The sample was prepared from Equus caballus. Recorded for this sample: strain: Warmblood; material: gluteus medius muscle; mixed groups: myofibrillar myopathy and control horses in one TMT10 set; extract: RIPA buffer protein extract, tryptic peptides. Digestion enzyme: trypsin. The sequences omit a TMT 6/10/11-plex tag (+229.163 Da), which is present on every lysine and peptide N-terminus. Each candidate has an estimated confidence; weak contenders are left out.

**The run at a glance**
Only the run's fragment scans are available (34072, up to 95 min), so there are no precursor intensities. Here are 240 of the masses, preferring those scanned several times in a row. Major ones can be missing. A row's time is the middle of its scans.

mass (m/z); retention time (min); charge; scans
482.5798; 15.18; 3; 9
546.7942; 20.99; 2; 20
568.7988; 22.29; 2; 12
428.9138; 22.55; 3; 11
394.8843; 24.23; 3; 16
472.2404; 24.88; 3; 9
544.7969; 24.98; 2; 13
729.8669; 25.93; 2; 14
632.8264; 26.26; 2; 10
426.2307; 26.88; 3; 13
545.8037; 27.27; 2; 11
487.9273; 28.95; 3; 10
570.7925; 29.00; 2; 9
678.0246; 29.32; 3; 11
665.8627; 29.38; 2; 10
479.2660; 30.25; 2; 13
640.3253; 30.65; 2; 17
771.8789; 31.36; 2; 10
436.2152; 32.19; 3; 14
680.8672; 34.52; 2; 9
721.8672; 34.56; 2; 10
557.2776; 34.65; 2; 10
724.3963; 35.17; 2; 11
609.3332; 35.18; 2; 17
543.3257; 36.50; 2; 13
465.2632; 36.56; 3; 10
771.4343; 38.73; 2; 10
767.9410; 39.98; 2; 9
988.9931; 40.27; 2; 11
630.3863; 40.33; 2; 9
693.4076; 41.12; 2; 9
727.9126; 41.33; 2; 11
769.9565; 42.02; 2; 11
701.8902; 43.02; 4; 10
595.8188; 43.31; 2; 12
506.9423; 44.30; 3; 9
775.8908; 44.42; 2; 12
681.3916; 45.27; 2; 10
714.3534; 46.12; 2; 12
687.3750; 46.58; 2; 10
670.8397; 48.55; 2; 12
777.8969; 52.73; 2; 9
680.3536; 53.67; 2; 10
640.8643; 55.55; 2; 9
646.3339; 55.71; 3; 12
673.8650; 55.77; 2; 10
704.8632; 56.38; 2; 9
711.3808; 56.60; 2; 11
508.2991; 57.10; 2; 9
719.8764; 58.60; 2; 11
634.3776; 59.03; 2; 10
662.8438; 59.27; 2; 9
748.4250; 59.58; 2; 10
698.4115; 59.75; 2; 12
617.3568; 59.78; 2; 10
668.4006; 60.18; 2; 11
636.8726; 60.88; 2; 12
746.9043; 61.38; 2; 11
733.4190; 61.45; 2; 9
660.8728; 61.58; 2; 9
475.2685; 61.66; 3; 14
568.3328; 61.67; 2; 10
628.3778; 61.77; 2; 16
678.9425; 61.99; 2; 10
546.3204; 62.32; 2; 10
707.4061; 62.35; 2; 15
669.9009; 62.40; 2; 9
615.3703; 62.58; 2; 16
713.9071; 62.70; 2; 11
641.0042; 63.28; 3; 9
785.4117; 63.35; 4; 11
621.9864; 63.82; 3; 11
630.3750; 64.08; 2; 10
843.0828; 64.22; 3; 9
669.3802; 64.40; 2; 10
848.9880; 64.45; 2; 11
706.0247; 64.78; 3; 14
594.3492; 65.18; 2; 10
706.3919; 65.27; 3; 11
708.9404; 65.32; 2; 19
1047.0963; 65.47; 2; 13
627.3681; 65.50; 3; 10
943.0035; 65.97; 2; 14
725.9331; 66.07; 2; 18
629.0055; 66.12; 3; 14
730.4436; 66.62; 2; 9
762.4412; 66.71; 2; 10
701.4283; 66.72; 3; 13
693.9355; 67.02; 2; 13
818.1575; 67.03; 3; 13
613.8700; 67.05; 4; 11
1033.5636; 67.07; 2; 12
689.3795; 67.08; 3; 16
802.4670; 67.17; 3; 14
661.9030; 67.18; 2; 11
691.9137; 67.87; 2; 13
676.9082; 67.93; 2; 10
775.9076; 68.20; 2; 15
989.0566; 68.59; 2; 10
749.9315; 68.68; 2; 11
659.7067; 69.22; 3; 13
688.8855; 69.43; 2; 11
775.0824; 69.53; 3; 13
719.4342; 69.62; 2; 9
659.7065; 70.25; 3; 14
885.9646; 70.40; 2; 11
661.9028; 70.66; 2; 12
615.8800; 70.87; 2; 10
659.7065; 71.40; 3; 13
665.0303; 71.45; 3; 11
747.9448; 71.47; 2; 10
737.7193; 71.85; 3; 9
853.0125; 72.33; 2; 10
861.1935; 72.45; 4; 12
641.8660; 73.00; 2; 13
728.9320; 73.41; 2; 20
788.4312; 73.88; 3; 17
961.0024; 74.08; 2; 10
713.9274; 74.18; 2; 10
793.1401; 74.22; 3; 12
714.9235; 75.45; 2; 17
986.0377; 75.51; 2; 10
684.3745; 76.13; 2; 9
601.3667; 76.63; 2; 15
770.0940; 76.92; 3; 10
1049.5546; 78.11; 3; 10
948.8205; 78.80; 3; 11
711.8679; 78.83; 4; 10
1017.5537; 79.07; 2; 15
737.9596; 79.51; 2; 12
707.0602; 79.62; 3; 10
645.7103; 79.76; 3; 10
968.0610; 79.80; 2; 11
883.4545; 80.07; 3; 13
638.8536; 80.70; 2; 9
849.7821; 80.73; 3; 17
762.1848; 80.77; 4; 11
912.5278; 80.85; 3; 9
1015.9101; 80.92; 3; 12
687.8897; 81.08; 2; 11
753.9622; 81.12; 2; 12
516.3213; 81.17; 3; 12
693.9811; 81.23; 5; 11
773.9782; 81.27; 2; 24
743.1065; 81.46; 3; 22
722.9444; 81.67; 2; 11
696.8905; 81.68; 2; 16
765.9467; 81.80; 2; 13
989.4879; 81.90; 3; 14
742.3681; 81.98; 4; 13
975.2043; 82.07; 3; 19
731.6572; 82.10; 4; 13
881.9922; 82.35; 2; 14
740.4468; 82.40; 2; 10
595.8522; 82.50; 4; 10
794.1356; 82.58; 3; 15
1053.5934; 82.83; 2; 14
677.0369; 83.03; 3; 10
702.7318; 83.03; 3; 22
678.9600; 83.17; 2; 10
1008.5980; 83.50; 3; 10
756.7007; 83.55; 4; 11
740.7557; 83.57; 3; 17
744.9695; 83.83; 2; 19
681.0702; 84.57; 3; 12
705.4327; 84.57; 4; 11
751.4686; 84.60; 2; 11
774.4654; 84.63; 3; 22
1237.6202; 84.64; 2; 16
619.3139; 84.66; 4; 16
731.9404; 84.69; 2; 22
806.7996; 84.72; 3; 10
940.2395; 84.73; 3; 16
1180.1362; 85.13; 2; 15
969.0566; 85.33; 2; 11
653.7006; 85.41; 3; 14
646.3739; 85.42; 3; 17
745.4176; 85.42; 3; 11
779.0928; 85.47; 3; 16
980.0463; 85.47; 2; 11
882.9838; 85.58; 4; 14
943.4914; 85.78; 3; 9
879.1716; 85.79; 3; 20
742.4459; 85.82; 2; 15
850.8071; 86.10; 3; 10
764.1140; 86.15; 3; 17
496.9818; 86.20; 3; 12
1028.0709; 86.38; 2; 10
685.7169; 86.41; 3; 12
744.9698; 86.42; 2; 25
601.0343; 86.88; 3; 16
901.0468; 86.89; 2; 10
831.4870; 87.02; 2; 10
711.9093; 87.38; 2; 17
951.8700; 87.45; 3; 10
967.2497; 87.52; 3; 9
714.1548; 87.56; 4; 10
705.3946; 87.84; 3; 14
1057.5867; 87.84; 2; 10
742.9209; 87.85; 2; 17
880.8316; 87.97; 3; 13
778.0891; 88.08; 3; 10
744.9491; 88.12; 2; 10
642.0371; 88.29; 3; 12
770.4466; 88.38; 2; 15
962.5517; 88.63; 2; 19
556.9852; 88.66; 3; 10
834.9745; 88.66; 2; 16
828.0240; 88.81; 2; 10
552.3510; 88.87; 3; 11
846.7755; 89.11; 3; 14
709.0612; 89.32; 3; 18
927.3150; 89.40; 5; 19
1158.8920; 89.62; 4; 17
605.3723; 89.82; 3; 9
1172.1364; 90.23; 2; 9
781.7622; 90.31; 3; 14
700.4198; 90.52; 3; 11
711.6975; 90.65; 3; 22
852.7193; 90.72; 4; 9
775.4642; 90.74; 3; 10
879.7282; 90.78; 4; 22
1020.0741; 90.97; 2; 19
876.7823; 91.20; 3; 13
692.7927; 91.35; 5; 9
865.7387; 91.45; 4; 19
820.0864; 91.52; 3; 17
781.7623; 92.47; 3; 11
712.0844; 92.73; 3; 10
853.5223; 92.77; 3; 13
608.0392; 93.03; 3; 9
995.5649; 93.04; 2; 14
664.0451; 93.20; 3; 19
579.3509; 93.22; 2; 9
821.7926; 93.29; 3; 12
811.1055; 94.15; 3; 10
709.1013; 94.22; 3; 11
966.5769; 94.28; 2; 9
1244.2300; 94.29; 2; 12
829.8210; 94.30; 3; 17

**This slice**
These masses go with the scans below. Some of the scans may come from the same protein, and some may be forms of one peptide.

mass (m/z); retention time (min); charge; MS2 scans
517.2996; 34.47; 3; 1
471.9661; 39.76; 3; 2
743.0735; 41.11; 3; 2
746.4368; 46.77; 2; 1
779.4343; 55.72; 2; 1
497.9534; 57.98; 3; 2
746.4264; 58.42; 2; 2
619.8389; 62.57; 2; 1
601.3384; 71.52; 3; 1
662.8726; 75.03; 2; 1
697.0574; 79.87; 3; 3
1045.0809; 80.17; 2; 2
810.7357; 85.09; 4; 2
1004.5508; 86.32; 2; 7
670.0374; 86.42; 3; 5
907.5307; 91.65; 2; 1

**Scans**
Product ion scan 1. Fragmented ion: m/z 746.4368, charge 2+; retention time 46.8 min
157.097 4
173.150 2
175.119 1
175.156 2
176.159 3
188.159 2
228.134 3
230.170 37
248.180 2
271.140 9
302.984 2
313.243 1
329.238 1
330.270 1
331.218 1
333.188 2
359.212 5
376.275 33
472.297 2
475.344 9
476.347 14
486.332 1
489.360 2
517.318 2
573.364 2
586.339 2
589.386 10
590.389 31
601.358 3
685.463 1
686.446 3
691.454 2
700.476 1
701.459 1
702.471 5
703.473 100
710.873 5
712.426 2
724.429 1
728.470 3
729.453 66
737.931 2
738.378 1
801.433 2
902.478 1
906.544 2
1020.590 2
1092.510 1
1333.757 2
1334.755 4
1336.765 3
Suggested sequence: ELNSQTTLK (good)
Source protein: Phosphoglucomutase 2 like 1 (PGM2L1, A0A9L0RZS5)
Peak identities: 376.275: y1 +K, 489.360: y2 +L, 691.454: y4 +TT, 906.544: y6 +SQ, 1020.590: y7 +N, 359.212: b1 +E, 472.297: b2 +L, 586.339: b3 +N, 801.433: b5 +SQ, 902.478: b6 +T, 331.218: a1, 737.931: precursor-17^2+, 230.170: intact tag

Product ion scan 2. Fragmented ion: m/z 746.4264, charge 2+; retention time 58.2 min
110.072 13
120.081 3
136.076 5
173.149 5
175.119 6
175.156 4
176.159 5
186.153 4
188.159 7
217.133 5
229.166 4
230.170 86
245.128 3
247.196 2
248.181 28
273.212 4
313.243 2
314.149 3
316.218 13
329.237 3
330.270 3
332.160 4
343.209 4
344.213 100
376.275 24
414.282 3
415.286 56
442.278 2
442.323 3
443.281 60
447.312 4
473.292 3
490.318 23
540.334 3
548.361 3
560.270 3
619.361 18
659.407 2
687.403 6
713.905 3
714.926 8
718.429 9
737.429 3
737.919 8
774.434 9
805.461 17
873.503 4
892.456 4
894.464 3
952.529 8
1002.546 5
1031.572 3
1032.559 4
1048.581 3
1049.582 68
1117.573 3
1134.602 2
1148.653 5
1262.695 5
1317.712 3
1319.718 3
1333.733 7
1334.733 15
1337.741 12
Suggested sequence: NVPFSVENK (firm)
Source protein: Cytochrome c oxidase subunit 7C, mitochondrial (A0A3Q2I0G5)
Peak identities: 376.275: y1 +K, 490.318: y2 +N, 619.361: y3 +E, 718.429: y4 +V, 805.461: y5 +S, 952.529: y6 +F, 1049.582: y7 +P, 1148.653: y8 +V, 344.213: b1 +N, 443.281: b2 +V, 540.334: b3 +P, 687.403: b4 +F, 774.434: b5 +S, 873.503: b6 +V, 1002.546: b7 +E, 473.292: y2-17, 1031.572: y7-18, 1032.559: y7-17, 316.218: a1, 415.286: a2, 659.407: a4, 737.429: precursor-18^2+, 737.919: precursor-17^2+, 217.133: int. PF-28, 245.128: int. PF, 314.149: int. PFS-18, 332.160: int. PFS, 560.270: int. PFSVE, 120.081: F immonium, 230.170: intact tag

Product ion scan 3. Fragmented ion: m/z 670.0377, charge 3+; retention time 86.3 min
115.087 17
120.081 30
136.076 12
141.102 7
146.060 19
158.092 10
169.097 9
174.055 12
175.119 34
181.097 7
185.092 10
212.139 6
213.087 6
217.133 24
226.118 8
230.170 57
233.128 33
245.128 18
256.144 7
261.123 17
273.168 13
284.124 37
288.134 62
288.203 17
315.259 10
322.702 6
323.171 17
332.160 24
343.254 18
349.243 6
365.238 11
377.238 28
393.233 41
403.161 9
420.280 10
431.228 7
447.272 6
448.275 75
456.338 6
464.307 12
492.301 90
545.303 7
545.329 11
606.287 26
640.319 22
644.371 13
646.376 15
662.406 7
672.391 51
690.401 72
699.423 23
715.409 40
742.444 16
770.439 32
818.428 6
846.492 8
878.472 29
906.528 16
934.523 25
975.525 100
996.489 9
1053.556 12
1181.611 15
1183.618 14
Suggested sequence: YVPTPFVPYAVQELR (firm)
Source protein: Phosphoglucomutase 2 like 1 (PGM2L1, A0A9L0RZS5)
Peak identities: 175.119: y1 +R, 288.203: y2 +L, 545.303: y4 +QE, 644.371: y5 +V, 715.409: y6 +A, 878.472: y7 +Y, 975.525: y8 +P, 393.233: b1 +Y, 492.301: b2 +V, 690.401: b4 +PT, 934.523: b6 +PF, 158.092: y1-17, 431.228: y7-17^2+, 672.391: b4-18, 365.238: a1, 464.307: a2, 662.406: a4, 906.528: a6, 217.133: int. PF-28, 233.128: int. PY-28, 245.128: int. PF, 261.123: int. PY, 332.160: int. PYA, 120.081: F immonium, 136.076: Y immonium, 230.170: intact tag
Probably mixed in: LLQDFFNGR (2+, m/z 669.87): 456.338: b2, 640.319: y5, 699.423: b4, 846.492: b5, 996.489: y8

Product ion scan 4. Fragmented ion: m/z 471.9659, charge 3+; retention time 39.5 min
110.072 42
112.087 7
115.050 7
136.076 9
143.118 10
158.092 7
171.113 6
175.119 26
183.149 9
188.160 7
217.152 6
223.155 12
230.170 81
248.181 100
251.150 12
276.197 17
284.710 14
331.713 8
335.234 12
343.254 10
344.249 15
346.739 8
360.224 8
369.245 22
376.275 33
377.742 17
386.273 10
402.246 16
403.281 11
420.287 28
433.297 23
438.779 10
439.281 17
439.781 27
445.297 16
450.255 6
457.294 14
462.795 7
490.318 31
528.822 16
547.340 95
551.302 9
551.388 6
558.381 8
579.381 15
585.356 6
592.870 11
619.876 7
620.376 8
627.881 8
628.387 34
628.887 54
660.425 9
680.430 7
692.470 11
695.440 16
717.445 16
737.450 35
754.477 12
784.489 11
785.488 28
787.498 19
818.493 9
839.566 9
Suggested sequence: RPITGLGGGK (firm)
Source protein: Four and a half LIM domains protein 3 (FHL3, A0A9L0S576)
Peak identities: 376.275: y1 +K, 433.297: y2 +G, 217.152: y2^2+, 490.318: y3 +G, 547.340: y4 +G, 660.425: y5 +L, 717.445: y6 +G, 818.493: y7 +T, 386.273: b1 +R, 754.477: b5, 377.742: b5^2+, 462.795: b7^2+ +LG, 579.381: b3-17, 680.430: b4-17, 737.450: b5-17, 112.087: R-17 immonium, 230.170: intact tag

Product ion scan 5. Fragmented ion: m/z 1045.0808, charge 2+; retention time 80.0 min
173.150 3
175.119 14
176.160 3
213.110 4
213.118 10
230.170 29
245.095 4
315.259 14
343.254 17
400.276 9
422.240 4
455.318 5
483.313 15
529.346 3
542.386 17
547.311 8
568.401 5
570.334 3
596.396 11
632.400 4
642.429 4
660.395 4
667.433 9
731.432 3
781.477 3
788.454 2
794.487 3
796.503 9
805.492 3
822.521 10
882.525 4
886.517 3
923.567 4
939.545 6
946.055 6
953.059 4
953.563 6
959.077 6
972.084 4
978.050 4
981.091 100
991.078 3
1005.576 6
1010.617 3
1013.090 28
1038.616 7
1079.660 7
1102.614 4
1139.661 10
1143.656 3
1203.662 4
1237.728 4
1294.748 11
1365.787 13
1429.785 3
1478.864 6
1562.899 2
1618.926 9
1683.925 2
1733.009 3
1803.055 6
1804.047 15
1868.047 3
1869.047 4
Suggested sequence: LGM[+15.9949]IAGGTGVTPM[+15.9949]LQLLR (firm)
Source protein: cytochrome-b5 reductase (CYB5R1, A0A9L0RD91)
Peak identities: 175.119: y1 +R, 529.346: y4 +QLL, 642.429: y5 +L, 886.517: y7 +PM[+15.9949], 1143.656: y10 +GVT, 1429.785: y14, 343.254: b1 +L, 400.276: b2 +G, 547.311: b3 +M[+15.9949], 660.395: b4 +I, 731.432: b5 +A, 788.454: b6 +G, 1102.614: b10, 1203.662: b11 +T, 822.521: y7-64, 923.567: y8-64, 1079.660: y10-64, 1237.728: y12-64, 1294.748: y13-64, 1365.787: y14-64, 1478.864: y15-64, 483.313: b3-64, 596.396: b4-64, 667.433: b5-64, 781.477: b7-64, 882.525: b8-64, 939.545: b9-64, 1038.616: b10-64, 1139.661: b11-64, 315.259: a1, 632.400: a4, 1013.090: precursor-64^2+, 230.170: intact tag

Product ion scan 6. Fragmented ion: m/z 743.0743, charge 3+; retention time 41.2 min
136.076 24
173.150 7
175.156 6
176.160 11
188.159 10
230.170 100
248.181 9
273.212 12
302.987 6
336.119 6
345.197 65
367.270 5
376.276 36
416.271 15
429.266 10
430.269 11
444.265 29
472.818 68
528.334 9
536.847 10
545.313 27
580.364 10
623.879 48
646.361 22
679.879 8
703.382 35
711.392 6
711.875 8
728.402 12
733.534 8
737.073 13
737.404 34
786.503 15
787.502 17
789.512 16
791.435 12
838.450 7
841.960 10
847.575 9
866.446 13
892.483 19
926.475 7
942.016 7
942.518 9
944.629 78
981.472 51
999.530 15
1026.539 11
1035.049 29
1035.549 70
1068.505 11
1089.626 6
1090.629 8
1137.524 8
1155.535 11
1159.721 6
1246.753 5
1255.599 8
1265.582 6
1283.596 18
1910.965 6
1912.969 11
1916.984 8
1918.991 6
Suggested sequence: DVTTGYDSSQPNKK (firm)
Source protein: Phosphoglucomutase 2 like 1 (PGM2L1, A0A9L0RZS5)
Peak identities: 376.276: y1 +K, 733.534: y2 +K, 367.270: y2^2+, 847.575: y3 +N, 944.629: y4 +P, 472.818: y4^2+, 536.847: y5^2+ +Q, 1159.721: y6 +S, 580.364: y6^2+, 1246.753: y7 +S, 623.879: y7^2+, 791.435: y10^2+ +GYD, 841.960: y11^2+ +T, 892.483: y12^2+ +T, 942.016: y13^2+ +V, 345.197: b1 +D, 444.265: b2 +V, 545.313: b3 +T, 646.361: b4 +T, 703.382: b5 +G, 866.446: b6 +Y, 981.472: b7 +D, 1068.505: b8 +S, 1155.535: b9 +S, 1283.596: b10 +Q, 926.475: b13^2+ +PNK, 528.334: y5-17^2+, 1137.524: b9-18, 1265.582: b10-18, 416.271: a2, 838.450: a6, 1255.599: a10, 737.073: precursor-18^3+, 737.404: precursor-17^3+, 336.119: int. GYD, 136.076: Y immonium, 230.170: intact tag, 942.518: y13^2+ 13C

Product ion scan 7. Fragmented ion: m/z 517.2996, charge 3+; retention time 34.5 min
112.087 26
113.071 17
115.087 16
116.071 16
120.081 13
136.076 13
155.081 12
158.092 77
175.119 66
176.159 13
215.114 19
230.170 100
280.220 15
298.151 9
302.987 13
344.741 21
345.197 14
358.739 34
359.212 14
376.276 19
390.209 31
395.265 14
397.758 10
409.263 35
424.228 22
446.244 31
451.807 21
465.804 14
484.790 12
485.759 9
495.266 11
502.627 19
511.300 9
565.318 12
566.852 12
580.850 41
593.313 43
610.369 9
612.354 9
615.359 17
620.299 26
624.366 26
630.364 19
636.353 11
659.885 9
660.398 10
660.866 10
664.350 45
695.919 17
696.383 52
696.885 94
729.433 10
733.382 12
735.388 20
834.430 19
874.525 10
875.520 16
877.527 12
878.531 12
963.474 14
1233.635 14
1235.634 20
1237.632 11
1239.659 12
Suggested sequence: KETITESAGR (firm)
Source protein: Calcium load-activated calcium channel (TMCO1, A0A9L0TTF4)
Peak identities: 175.119: y1 +R, 390.209: y4 +SAG, 620.299: y6 +TE, 733.382: y7 +I, 834.430: y8 +T, 963.474: y9 +E, 358.739: b2^2+ +KE, 409.263: b3^2+ +T, 465.804: b4^2+ +I, 580.850: b6^2+ +TE, 624.366: b7^2+ +S, 659.885: b8^2+ +A, 158.092: y1-17, 215.114: y2-17, 615.359: b7-18^2+, 511.300: precursor-18^3+, 112.087: R-17 immonium, 230.170: intact tag

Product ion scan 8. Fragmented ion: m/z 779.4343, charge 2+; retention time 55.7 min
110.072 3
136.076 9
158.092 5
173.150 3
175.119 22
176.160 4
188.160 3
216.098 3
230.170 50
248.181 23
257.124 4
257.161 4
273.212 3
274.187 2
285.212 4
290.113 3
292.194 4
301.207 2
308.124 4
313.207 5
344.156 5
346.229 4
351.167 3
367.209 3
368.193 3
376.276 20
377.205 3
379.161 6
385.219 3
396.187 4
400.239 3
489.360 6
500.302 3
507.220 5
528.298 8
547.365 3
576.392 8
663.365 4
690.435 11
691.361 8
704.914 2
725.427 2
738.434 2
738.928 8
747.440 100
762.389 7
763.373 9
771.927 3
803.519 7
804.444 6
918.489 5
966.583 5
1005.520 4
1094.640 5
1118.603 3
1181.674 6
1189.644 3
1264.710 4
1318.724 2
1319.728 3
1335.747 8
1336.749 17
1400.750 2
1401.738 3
Suggested sequence: M[+15.9949]SQYLNSLK (firm)
Source protein: cytochrome-b5 reductase (CYB5R1, A0A9L0RD91)
Peak identities: 376.276: y1 +K, 489.360: y2 +L, 576.392: y3 +S, 690.435: y4 +N, 803.519: y5 +L, 966.583: y6 +Y, 1094.640: y7 +Q, 1181.674: y8 +S, 377.205: b1 +M[+15.9949], 400.239: b2-64, 528.298: b3-64, 691.361: b4-64, 804.444: b5-64, 918.489: b6-64, 1005.520: b7-64, 1118.603: b8-64, 747.440: precursor-64^2+, 136.076: Y immonium, 230.170: intact tag

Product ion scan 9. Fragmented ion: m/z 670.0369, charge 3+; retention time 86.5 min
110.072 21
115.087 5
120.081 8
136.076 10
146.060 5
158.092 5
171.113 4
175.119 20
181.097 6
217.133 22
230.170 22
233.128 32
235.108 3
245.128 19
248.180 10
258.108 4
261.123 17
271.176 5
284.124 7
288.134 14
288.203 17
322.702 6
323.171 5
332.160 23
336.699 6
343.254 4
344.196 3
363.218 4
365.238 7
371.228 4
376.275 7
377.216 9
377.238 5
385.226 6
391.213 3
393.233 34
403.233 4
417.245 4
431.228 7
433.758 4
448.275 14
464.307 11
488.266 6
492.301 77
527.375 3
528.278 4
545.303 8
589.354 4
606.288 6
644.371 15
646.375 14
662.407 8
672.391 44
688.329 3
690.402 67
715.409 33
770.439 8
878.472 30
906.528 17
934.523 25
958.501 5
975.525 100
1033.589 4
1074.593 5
Same precursor as scan 3 and at about the same time. The peaks in common include that scan's b6, y1, y2, y4, y5, y6, y7 and y8.
Suggested sequence: YVPTPFVPYAVQELR (firm)
Source protein: Phosphoglucomutase 2 like 1 (PGM2L1, A0A9L0RZS5)
Peak identities: 175.119: y1 +R, 288.203: y2 +L, 417.245: y3 +E, 545.303: y4 +Q, 644.371: y5 +V, 715.409: y6 +A, 878.472: y7 +Y, 975.525: y8 +P, 488.266: y8^2+, 1074.593: y9 +V, 393.233: b1 +Y, 492.301: b2 +V, 589.354: b3 +P, 690.402: b4 +T, 934.523: b6 +PF, 1033.589: b7 +V, 158.092: y1-17, 271.176: y2-17, 528.278: y4-17, 431.228: y7-17^2+, 958.501: y8-17, 672.391: b4-18, 365.238: a1, 464.307: a2, 662.407: a4, 906.528: a6, 171.113: int. AV, 217.133: int. PF-28, 233.128: int. PY-28, 235.108: int. YA, 245.128: int. PF, 258.108: int. QE, 261.123: int. PY, 332.160: int. PYA, 344.196: int. PFV, 688.329: int. PYAVQE, 120.081: F immonium, 136.076: Y immonium, 230.170: intact tag

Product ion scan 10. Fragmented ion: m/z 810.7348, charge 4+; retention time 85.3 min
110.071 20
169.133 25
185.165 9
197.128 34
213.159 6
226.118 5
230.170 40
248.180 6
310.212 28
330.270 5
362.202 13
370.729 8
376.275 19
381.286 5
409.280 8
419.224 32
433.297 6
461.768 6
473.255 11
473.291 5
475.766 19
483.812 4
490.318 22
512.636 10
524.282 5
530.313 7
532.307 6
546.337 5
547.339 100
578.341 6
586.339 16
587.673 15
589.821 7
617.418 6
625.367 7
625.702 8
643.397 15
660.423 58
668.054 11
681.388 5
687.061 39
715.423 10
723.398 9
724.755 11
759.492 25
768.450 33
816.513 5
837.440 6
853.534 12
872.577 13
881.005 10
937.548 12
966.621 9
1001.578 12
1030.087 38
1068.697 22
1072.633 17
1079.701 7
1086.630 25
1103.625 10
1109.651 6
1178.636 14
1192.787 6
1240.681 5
Suggested sequence: NELHNLLDKPQLQGIPVLVLGNK (firm)
Source protein: ADP ribosylation factor like GTPase 8A (ARL8A, A0A9L0T1S7)
Peak identities: 376.275: y1 +K, 490.318: y2 +N, 547.339: y3 +G, 660.423: y4 +L, 759.492: y5 +V, 872.577: y6 +L, 1068.697: y8 +PV, 473.255: b2 +NE, 586.339: b3 +L, 723.398: b4 +H, 362.202: b4^2+, 837.440: b5 +N, 419.224: b5^2+, 475.766: b6^2+ +L, 532.307: b7^2+ +L, 1178.636: b8 +D, 589.821: b8^2+, 768.450: b9^2+ +K, 512.636: b9^3+, 881.005: b11^2+ +PQ, 587.673: b11^3+, 937.548: b12^2+ +L, 625.367: b12^3+, 1001.578: b13^2+ +Q, 668.054: b13^3+, 1030.087: b14^2+ +G, 687.061: b14^3+, 1086.630: b15^2+ +I, 724.755: b15^3+, 473.291: y2-17, 530.313: y3-17, 643.397: y4-17, 169.133: int. PV-28, 185.165: int. VL-28, 197.128: int. PV, 213.159: int. VL, 226.118: int. PQ, 310.212: int. IPV, 409.280: int. PVLV, 524.282: int. PQLQG, 110.071: H immonium, 230.170: intact tag, 625.702: b12^3+ 13C

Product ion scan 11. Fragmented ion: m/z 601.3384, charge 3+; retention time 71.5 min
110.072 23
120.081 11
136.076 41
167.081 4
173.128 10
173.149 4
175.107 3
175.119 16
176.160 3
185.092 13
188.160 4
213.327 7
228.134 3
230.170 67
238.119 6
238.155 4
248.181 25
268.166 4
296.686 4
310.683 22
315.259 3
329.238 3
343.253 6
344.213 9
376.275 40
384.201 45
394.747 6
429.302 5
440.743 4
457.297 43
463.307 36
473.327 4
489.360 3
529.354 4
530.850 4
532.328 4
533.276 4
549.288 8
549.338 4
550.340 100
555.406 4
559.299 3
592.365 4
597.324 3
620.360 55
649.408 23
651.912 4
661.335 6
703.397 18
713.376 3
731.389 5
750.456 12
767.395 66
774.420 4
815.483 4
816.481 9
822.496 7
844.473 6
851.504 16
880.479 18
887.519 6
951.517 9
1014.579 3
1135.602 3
Suggested sequence: NIYM[+15.9949]LATTVSSK (firm)
Source protein: Phosphoglucomutase 2 like 1 (PGM2L1, A0A9L0RZS5)
Peak identities: 376.275: y1 +K, 463.307: y2 +S, 550.340: y3 +S, 649.408: y4 +V, 750.456: y5 +T, 851.504: y6 +T, 344.213: b1 +N, 457.297: b2 +I, 620.360: b3 +Y, 767.395: b4 +M[+15.9949], 880.479: b5 +L, 951.517: b6 +A, 532.328: y3-18, 703.397: b4-64, 816.481: b5-64, 887.519: b6-64, 1135.602: b8-18, 429.302: a2, 592.365: a3, 136.076: Y immonium, 230.170: intact tag

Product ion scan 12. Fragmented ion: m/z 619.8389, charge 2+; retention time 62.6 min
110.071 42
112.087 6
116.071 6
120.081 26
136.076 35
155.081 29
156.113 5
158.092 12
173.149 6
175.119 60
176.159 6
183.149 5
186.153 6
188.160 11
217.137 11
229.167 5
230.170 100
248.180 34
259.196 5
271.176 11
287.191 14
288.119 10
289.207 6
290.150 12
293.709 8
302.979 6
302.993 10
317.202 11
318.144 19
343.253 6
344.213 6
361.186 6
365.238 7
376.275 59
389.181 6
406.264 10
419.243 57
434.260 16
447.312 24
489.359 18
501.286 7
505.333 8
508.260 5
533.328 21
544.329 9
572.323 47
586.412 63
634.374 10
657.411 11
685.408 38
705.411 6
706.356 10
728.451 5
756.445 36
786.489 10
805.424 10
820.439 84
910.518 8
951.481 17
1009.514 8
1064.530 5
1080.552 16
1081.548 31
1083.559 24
Suggested sequence: GFVTADMIR (firm)
Source protein: cytochrome-b5 reductase (CYB5R1, A0A9L0RD91)
Peak identities: 175.119: y1 +R, 419.243: y3 +MI, 706.356: y6 +TAD, 805.424: y7 +V, 287.191: b1 +G, 434.260: b2 +F, 533.328: b3 +V, 634.374: b4 +T, 705.411: b5 +A, 820.439: b6 +D, 951.481: b7 +M, 158.092: y1-17, 271.176: y2-17, 259.196: a1, 406.264: a2, 505.333: a3, 288.119: int. TAD, 112.087: R-17 immonium, 120.081: F immonium, 230.170: intact tag
Probably mixed in: SPSALAPGYAEPLK (3+, m/z 620.36): 376.275: y1, 489.359: y2, 501.286: b3, 572.323: b4, 586.412: y3, 685.408: b5, 756.445: b6, 786.489: y5, 910.518: b8

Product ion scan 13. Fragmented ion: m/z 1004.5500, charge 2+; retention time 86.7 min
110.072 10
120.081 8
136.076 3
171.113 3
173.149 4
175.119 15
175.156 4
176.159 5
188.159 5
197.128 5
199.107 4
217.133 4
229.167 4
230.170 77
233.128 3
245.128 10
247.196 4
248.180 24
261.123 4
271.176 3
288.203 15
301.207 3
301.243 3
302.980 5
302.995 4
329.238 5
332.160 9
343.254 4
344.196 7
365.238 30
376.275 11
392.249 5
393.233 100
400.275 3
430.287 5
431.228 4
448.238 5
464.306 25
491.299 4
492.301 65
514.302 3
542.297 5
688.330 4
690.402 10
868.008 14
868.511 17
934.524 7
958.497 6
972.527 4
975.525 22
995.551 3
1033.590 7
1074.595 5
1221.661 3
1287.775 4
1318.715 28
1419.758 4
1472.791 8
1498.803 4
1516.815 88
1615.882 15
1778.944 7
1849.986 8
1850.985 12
Same neutral mass as scan 9, in a different charge state and at about the same time. Shared peaks include scan 9's b2, b4, b6, b7, y1, y2, y8 and y9.
Suggested sequence: YVPTPFVPYAVQELR (firm)
Source protein: Phosphoglucomutase 2 like 1 (PGM2L1, A0A9L0RZS5)
Peak identities: 175.119: y1 +R, 288.203: y2 +L, 975.525: y8, 1074.595: y9 +V, 1221.661: y10 +F, 1318.715: y11 +P, 1419.758: y12 +T, 1516.815: y13 +P, 1615.882: y14 +V, 393.233: b1 +Y, 492.301: b2 +V, 690.402: b4 +PT, 934.524: b6 +PF, 1033.590: b7 +V, 271.176: y2-17, 431.228: y7-17^2+, 958.497: y8-17, 1498.803: y13-18, 365.238: a1, 464.306: a2, 995.551: precursor-18^2+, 171.113: int. AV, 197.128: int. VP, 199.107: int. PT, 217.133: int. PF-28, 233.128: int. PY-28, 245.128: int. PF, 261.123: int. PY, 332.160: int. PYA, 344.196: int. PFV, 542.297: int. PTPFV, 688.330: int. PYAVQE, 120.081: F immonium, 136.076: Y immonium, 230.170: intact tag

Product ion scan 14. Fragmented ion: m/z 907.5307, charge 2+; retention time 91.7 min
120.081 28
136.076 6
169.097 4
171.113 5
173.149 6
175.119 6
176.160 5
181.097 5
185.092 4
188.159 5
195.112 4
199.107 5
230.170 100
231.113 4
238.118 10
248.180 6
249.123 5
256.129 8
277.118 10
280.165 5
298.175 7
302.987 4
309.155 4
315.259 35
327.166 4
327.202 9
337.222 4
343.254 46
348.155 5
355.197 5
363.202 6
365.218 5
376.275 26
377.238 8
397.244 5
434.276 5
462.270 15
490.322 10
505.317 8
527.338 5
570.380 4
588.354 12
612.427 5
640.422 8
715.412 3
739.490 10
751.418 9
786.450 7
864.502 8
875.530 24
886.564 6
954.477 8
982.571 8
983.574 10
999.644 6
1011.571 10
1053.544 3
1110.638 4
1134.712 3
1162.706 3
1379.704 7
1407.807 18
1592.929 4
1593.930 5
Suggested sequence: LPSLVFLYM[+15.9949]EK (firm)
Source protein: Proline and arginine rich end leucine rich repeat protein (PRELP, A0A5F5PMQ1)
Peak identities: 376.275: y1 +K, 505.317: y2 +E, 343.254: b1 +L, 527.338: b3 +PS, 640.422: b4 +L, 739.490: b5 +V, 886.564: b6 +F, 999.644: b7 +L, 1162.706: b8 +Y, 588.354: y3-64, 751.418: y4-64, 864.502: y5-64, 1011.571: y6-64, 1110.638: y7-64, 1407.807: y10-64, 315.259: a1, 612.427: a4, 1134.712: a8, 875.530: precursor-64^2+, 280.165: int. PSL-18, 298.175: int. PSL, 397.244: int. PSLV, 120.081: F immonium, 136.076: Y immonium, 230.170: intact tag

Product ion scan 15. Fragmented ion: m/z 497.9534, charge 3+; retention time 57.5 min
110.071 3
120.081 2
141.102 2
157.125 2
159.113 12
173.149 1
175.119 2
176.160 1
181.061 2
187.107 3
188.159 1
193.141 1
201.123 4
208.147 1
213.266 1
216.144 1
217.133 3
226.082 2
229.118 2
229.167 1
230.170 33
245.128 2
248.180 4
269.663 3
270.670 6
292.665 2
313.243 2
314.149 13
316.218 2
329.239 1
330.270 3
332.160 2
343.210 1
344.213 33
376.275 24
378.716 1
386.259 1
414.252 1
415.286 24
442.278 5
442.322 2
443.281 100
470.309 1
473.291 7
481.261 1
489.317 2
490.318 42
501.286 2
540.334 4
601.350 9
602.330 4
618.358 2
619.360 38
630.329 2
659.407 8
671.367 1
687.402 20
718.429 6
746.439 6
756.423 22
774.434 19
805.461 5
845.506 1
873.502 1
Same neutral mass as scan 2, at another charge. The peaks in common include scan 2's b4, b5, b6, y1, y2, y3, y4 and y5.
Suggested sequence: NVPFSVENK (firm)
Source protein: Cytochrome c oxidase subunit 7C, mitochondrial (A0A3Q2I0G5)
Peak identities: 376.275: y1 +K, 490.318: y2 +N, 619.360: y3 +E, 718.429: y4 +V, 805.461: y5 +S, 344.213: b1 +N, 443.281: b2 +V, 540.334: b3 +P, 687.402: b4 +F, 774.434: b5 +S, 873.502: b6 +V, 473.291: y2-17, 601.350: y3-18, 602.330: y3-17, 756.423: b5-18, 316.218: a1, 415.286: a2, 659.407: a4, 746.439: a5, 845.506: a6, 159.113: int. SV-28, 187.107: int. SV, 201.123: int. VE-28, 217.133: int. PF-28, 229.118: int. VE, 245.128: int. PF, 314.149: int. PFS-18, 332.160: int. PFS, 120.081: F immonium, 230.170: intact tag

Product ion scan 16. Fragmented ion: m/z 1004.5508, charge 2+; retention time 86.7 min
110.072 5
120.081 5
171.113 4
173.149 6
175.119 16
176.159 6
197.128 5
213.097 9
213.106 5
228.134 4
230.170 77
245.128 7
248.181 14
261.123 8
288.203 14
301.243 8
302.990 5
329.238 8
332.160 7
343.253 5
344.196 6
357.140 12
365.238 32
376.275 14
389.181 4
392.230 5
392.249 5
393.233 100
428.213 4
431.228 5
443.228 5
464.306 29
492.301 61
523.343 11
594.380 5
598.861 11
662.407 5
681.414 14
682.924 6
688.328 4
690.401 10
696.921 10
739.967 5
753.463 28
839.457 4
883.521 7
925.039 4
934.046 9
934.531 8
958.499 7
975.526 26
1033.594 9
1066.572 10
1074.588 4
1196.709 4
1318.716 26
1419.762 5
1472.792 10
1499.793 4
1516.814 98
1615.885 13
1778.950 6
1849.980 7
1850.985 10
The same precursor as scan 13 and at about the same time. Recurring here: scan 13's y1, y2, y8, y9, y11, y12, y13 and y14.
Suggested sequence: YVPTPFVPYAVQELR (firm)
Source protein: Phosphoglucomutase 2 like 1 (PGM2L1, A0A9L0RZS5)
Peak identities: 175.119: y1 +R, 288.203: y2 +L, 975.526: y8, 1074.588: y9 +V, 1318.716: y11 +PF, 1419.762: y12 +T, 1516.814: y13 +P, 1615.885: y14 +V, 393.233: b1 +Y, 492.301: b2 +V, 690.401: b4 +PT, 934.531: b6 +PF, 1033.594: b7 +V, 431.228: y7-17^2+, 958.499: y8-17, 1499.793: y13-17, 365.238: a1, 464.306: a2, 662.407: a4, 171.113: int. AV, 197.128: int. VP, 228.134: int. VQ, 245.128: int. PF, 261.123: int. PY, 332.160: int. PYA, 344.196: int. PFV, 428.213: int. AVQE, 443.228: int. PTPF, 688.328: int. PYAVQE, 120.081: F immonium, 230.170: intact tag

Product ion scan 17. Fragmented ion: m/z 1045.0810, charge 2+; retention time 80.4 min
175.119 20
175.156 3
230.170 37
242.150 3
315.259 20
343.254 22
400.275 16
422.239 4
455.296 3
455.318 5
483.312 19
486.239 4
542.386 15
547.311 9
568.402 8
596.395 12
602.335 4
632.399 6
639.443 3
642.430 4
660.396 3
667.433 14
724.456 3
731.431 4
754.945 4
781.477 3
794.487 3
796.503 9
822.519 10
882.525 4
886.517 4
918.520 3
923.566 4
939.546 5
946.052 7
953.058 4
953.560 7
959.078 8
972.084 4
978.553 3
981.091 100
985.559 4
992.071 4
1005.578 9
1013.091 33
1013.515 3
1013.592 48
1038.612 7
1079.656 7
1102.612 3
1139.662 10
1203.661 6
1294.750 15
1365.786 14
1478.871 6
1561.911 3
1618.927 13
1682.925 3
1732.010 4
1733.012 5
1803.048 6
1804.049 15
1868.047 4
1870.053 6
The same precursor as scan 5 and at about the same time. Recurring here: scan 5's b3, b4, b5, b10, b11, y1, y5 and y7.
Suggested sequence: LGM[+15.9949]IAGGTGVTPM[+15.9949]LQLLR (firm)
Source protein: cytochrome-b5 reductase (CYB5R1, A0A9L0RD91)
Peak identities: 175.119: y1 +R, 642.430: y5, 886.517: y7 +PM[+15.9949], 343.254: b1 +L, 400.275: b2 +G, 547.311: b3 +M[+15.9949], 660.396: b4 +I, 731.431: b5 +A, 1102.612: b10, 1203.661: b11 +T, 822.519: y7-64, 923.566: y8-64, 1079.656: y10-64, 1294.750: y13-64, 1365.786: y14-64, 1478.871: y15-64, 1682.925: y17-64, 483.312: b3-64, 596.395: b4-64, 667.433: b5-64, 724.456: b6-64, 781.477: b7-64, 882.525: b8-64, 939.546: b9-64, 1038.612: b10-64, 1139.662: b11-64, 315.259: a1, 632.399: a4, 1013.091: precursor-64^2+, 230.170: intact tag, 1013.592: precursor-64^2+ 13C

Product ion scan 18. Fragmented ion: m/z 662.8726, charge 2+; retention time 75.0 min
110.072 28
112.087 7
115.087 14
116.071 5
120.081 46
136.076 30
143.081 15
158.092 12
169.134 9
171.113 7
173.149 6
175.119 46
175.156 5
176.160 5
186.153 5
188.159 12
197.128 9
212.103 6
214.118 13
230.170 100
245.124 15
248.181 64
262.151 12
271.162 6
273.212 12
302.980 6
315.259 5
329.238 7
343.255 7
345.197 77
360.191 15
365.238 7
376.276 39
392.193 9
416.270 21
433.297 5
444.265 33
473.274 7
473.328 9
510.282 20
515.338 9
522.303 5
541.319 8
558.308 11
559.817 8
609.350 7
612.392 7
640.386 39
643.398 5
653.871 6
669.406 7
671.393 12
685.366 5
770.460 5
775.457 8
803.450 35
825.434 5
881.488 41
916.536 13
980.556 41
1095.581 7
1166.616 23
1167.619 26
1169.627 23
Suggested sequence: DVPVYLFSR (firm)
Source protein: Phosphoglucomutase 2 like 1 (PGM2L1, A0A9L0RZS5)
Peak identities: 175.119: y1 +R, 262.151: y2 +S, 522.303: y4 +LF, 685.366: y5 +Y, 881.488: y7 +PV, 980.556: y8 +V, 345.197: b1 +D, 444.265: b2 +V, 541.319: b3 +P, 640.386: b4 +V, 803.450: b5 +Y, 916.536: b6 +L, 158.092: y1-17, 245.124: y2-17, 392.193: y3-17, 416.270: a2, 612.392: a4, 775.457: a5, 653.871: precursor-18^2+, 169.134: int. VP-28, 197.128: int. VP, 360.191: int. PVY, 473.274: int. PVYL, 112.087: R-17 immonium, 120.081: F immonium, 136.076: Y immonium, 230.170: intact tag

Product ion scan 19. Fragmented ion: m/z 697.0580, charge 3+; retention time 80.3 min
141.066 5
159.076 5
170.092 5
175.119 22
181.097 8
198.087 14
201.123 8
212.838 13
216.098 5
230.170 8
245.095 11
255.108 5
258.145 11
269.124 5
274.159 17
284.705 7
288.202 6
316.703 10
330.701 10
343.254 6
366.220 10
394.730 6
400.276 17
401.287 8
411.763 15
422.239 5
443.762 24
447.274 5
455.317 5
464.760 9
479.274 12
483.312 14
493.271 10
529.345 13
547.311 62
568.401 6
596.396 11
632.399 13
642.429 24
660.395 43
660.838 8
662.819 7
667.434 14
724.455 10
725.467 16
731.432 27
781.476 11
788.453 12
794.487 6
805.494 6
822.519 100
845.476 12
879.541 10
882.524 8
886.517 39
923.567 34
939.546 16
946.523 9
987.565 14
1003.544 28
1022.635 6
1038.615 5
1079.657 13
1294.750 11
Same neutral mass as scan 17, in a different charge state and at about the same time. Shared peaks include scan 17's b1, b2, b3, b4, b5, y1, y5 and y7.
Suggested sequence: LGM[+15.9949]IAGGTGVTPM[+15.9949]LQLLR (firm)
Source protein: cytochrome-b5 reductase (CYB5R1, A0A9L0RD91)
Peak identities: 175.119: y1 +R, 288.202: y2 +L, 401.287: y3 +L, 529.345: y4 +Q, 642.429: y5 +L, 886.517: y7 +PM[+15.9949], 443.762: y7^2+, 987.565: y8 +T, 343.254: b1 +L, 400.276: b2 +G, 547.311: b3 +M[+15.9949], 660.395: b4 +I, 731.432: b5 +A, 788.453: b6 +G, 845.476: b7 +G, 946.523: b8 +T, 1003.544: b9 +G, 725.467: y6-64, 822.519: y7-64, 411.763: y7-64^2+, 923.567: y8-64, 1022.635: y9-64, 1079.657: y10-64, 1294.750: y13-64, 483.312: b3-64, 596.396: b4-64, 667.434: b5-64, 724.455: b6-64, 781.476: b7-64, 882.524: b8-64, 939.546: b9-64, 1038.615: b10-64, 632.399: a4, 198.087: int. GGT-18, 216.098: int. GGT, 258.145: int. TGV, 230.170: intact tag

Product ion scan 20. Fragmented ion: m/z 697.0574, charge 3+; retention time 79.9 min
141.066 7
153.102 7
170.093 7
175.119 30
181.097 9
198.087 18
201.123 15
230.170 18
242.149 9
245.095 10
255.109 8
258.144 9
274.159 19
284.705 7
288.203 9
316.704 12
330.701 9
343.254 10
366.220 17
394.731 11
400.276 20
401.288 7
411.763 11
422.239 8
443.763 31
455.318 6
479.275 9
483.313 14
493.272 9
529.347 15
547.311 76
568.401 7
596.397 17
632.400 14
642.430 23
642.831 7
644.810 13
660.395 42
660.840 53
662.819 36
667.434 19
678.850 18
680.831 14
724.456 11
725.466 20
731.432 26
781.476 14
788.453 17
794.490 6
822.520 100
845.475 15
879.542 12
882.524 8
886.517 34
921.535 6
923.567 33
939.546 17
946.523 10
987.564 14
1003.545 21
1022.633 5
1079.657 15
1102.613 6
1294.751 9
The same precursor as scan 19 and at about the same time. Shared peaks include scan 19's y1, y2, y3, y4, y5, y7, y7^2+ and y8.
Suggested sequence: LGM[+15.9949]IAGGTGVTPM[+15.9949]LQLLR (firm)
Source protein: cytochrome-b5 reductase (CYB5R1, A0A9L0RD91)
Peak identities: 175.119: y1 +R, 288.203: y2 +L, 401.288: y3 +L, 529.347: y4 +Q, 642.430: y5 +L, 886.517: y7 +PM[+15.9949], 443.763: y7^2+, 987.564: y8 +T, 343.254: b1 +L, 400.276: b2 +G, 547.311: b3 +M[+15.9949], 660.395: b4 +I, 731.432: b5 +A, 788.453: b6 +G, 845.475: b7 +G, 946.523: b8 +T, 1003.545: b9 +G, 1102.613: b10 +V, 725.466: y6-64, 822.520: y7-64, 411.763: y7-64^2+, 923.567: y8-64, 1022.633: y9-64, 1079.657: y10-64, 1294.751: y13-64, 483.313: b3-64, 596.397: b4-64, 667.434: b5-64, 724.456: b6-64, 781.476: b7-64, 882.524: b8-64, 939.546: b9-64, 632.400: a4, 242.149: int. IAG, 258.144: int. TGV, 230.170: intact tag

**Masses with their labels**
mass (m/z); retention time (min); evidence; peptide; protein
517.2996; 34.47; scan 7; KETITESAGR; TMCO1
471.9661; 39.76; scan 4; RPITGLGGGK; FHL3
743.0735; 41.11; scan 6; DVTTGYDSSQPNKK; PGM2L1
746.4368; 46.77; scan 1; ELNSQTTLK; PGM2L1
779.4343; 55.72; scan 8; M[+15.9949]SQYLNSLK; CYB5R1
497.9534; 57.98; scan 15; NVPFSVENK; Cytochrome c oxidase subunit 7C, mitochondrial (A0A3Q2I0G5)
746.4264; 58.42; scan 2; NVPFSVENK; Cytochrome c oxidase subunit 7C, mitochondrial (A0A3Q2I0G5)
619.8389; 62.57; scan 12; GFVTADMIR; CYB5R1
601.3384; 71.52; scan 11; NIYM[+15.9949]LATTVSSK; PGM2L1
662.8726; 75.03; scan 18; DVPVYLFSR; PGM2L1
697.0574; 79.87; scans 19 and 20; LGM[+15.9949]IAGGTGVTPM[+15.9949]LQLLR; CYB5R1
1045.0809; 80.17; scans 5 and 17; LGM[+15.9949]IAGGTGVTPM[+15.9949]LQLLR; CYB5R1
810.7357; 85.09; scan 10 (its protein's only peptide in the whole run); NELHNLLDKPQLQGIPVLVLGNK; ARL8A (rests on one peptide)
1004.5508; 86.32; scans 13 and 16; YVPTPFVPYAVQELR; PGM2L1
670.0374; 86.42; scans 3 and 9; YVPTPFVPYAVQELR; PGM2L1
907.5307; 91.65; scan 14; LPSLVFLYM[+15.9949]EK; PRELP

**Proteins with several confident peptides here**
- Scans 1, 3, 6, 9, 11, 13, 16 and 18: 5 peptides of Phosphoglucomutase 2 like 1 (PGM2L1, A0A9L0RZS5). These scans cover residues 142-165, 251-259, 381-392 and 530-543 of its 622 residues.
- Scans 5, 8, 12, 17, 19 and 20: 3 peptides of cytochrome-b5 reductase (CYB5R1, A0A9L0RD91). These scans cover residues 237-245, 285-302 and 361-369 of its 411 residues.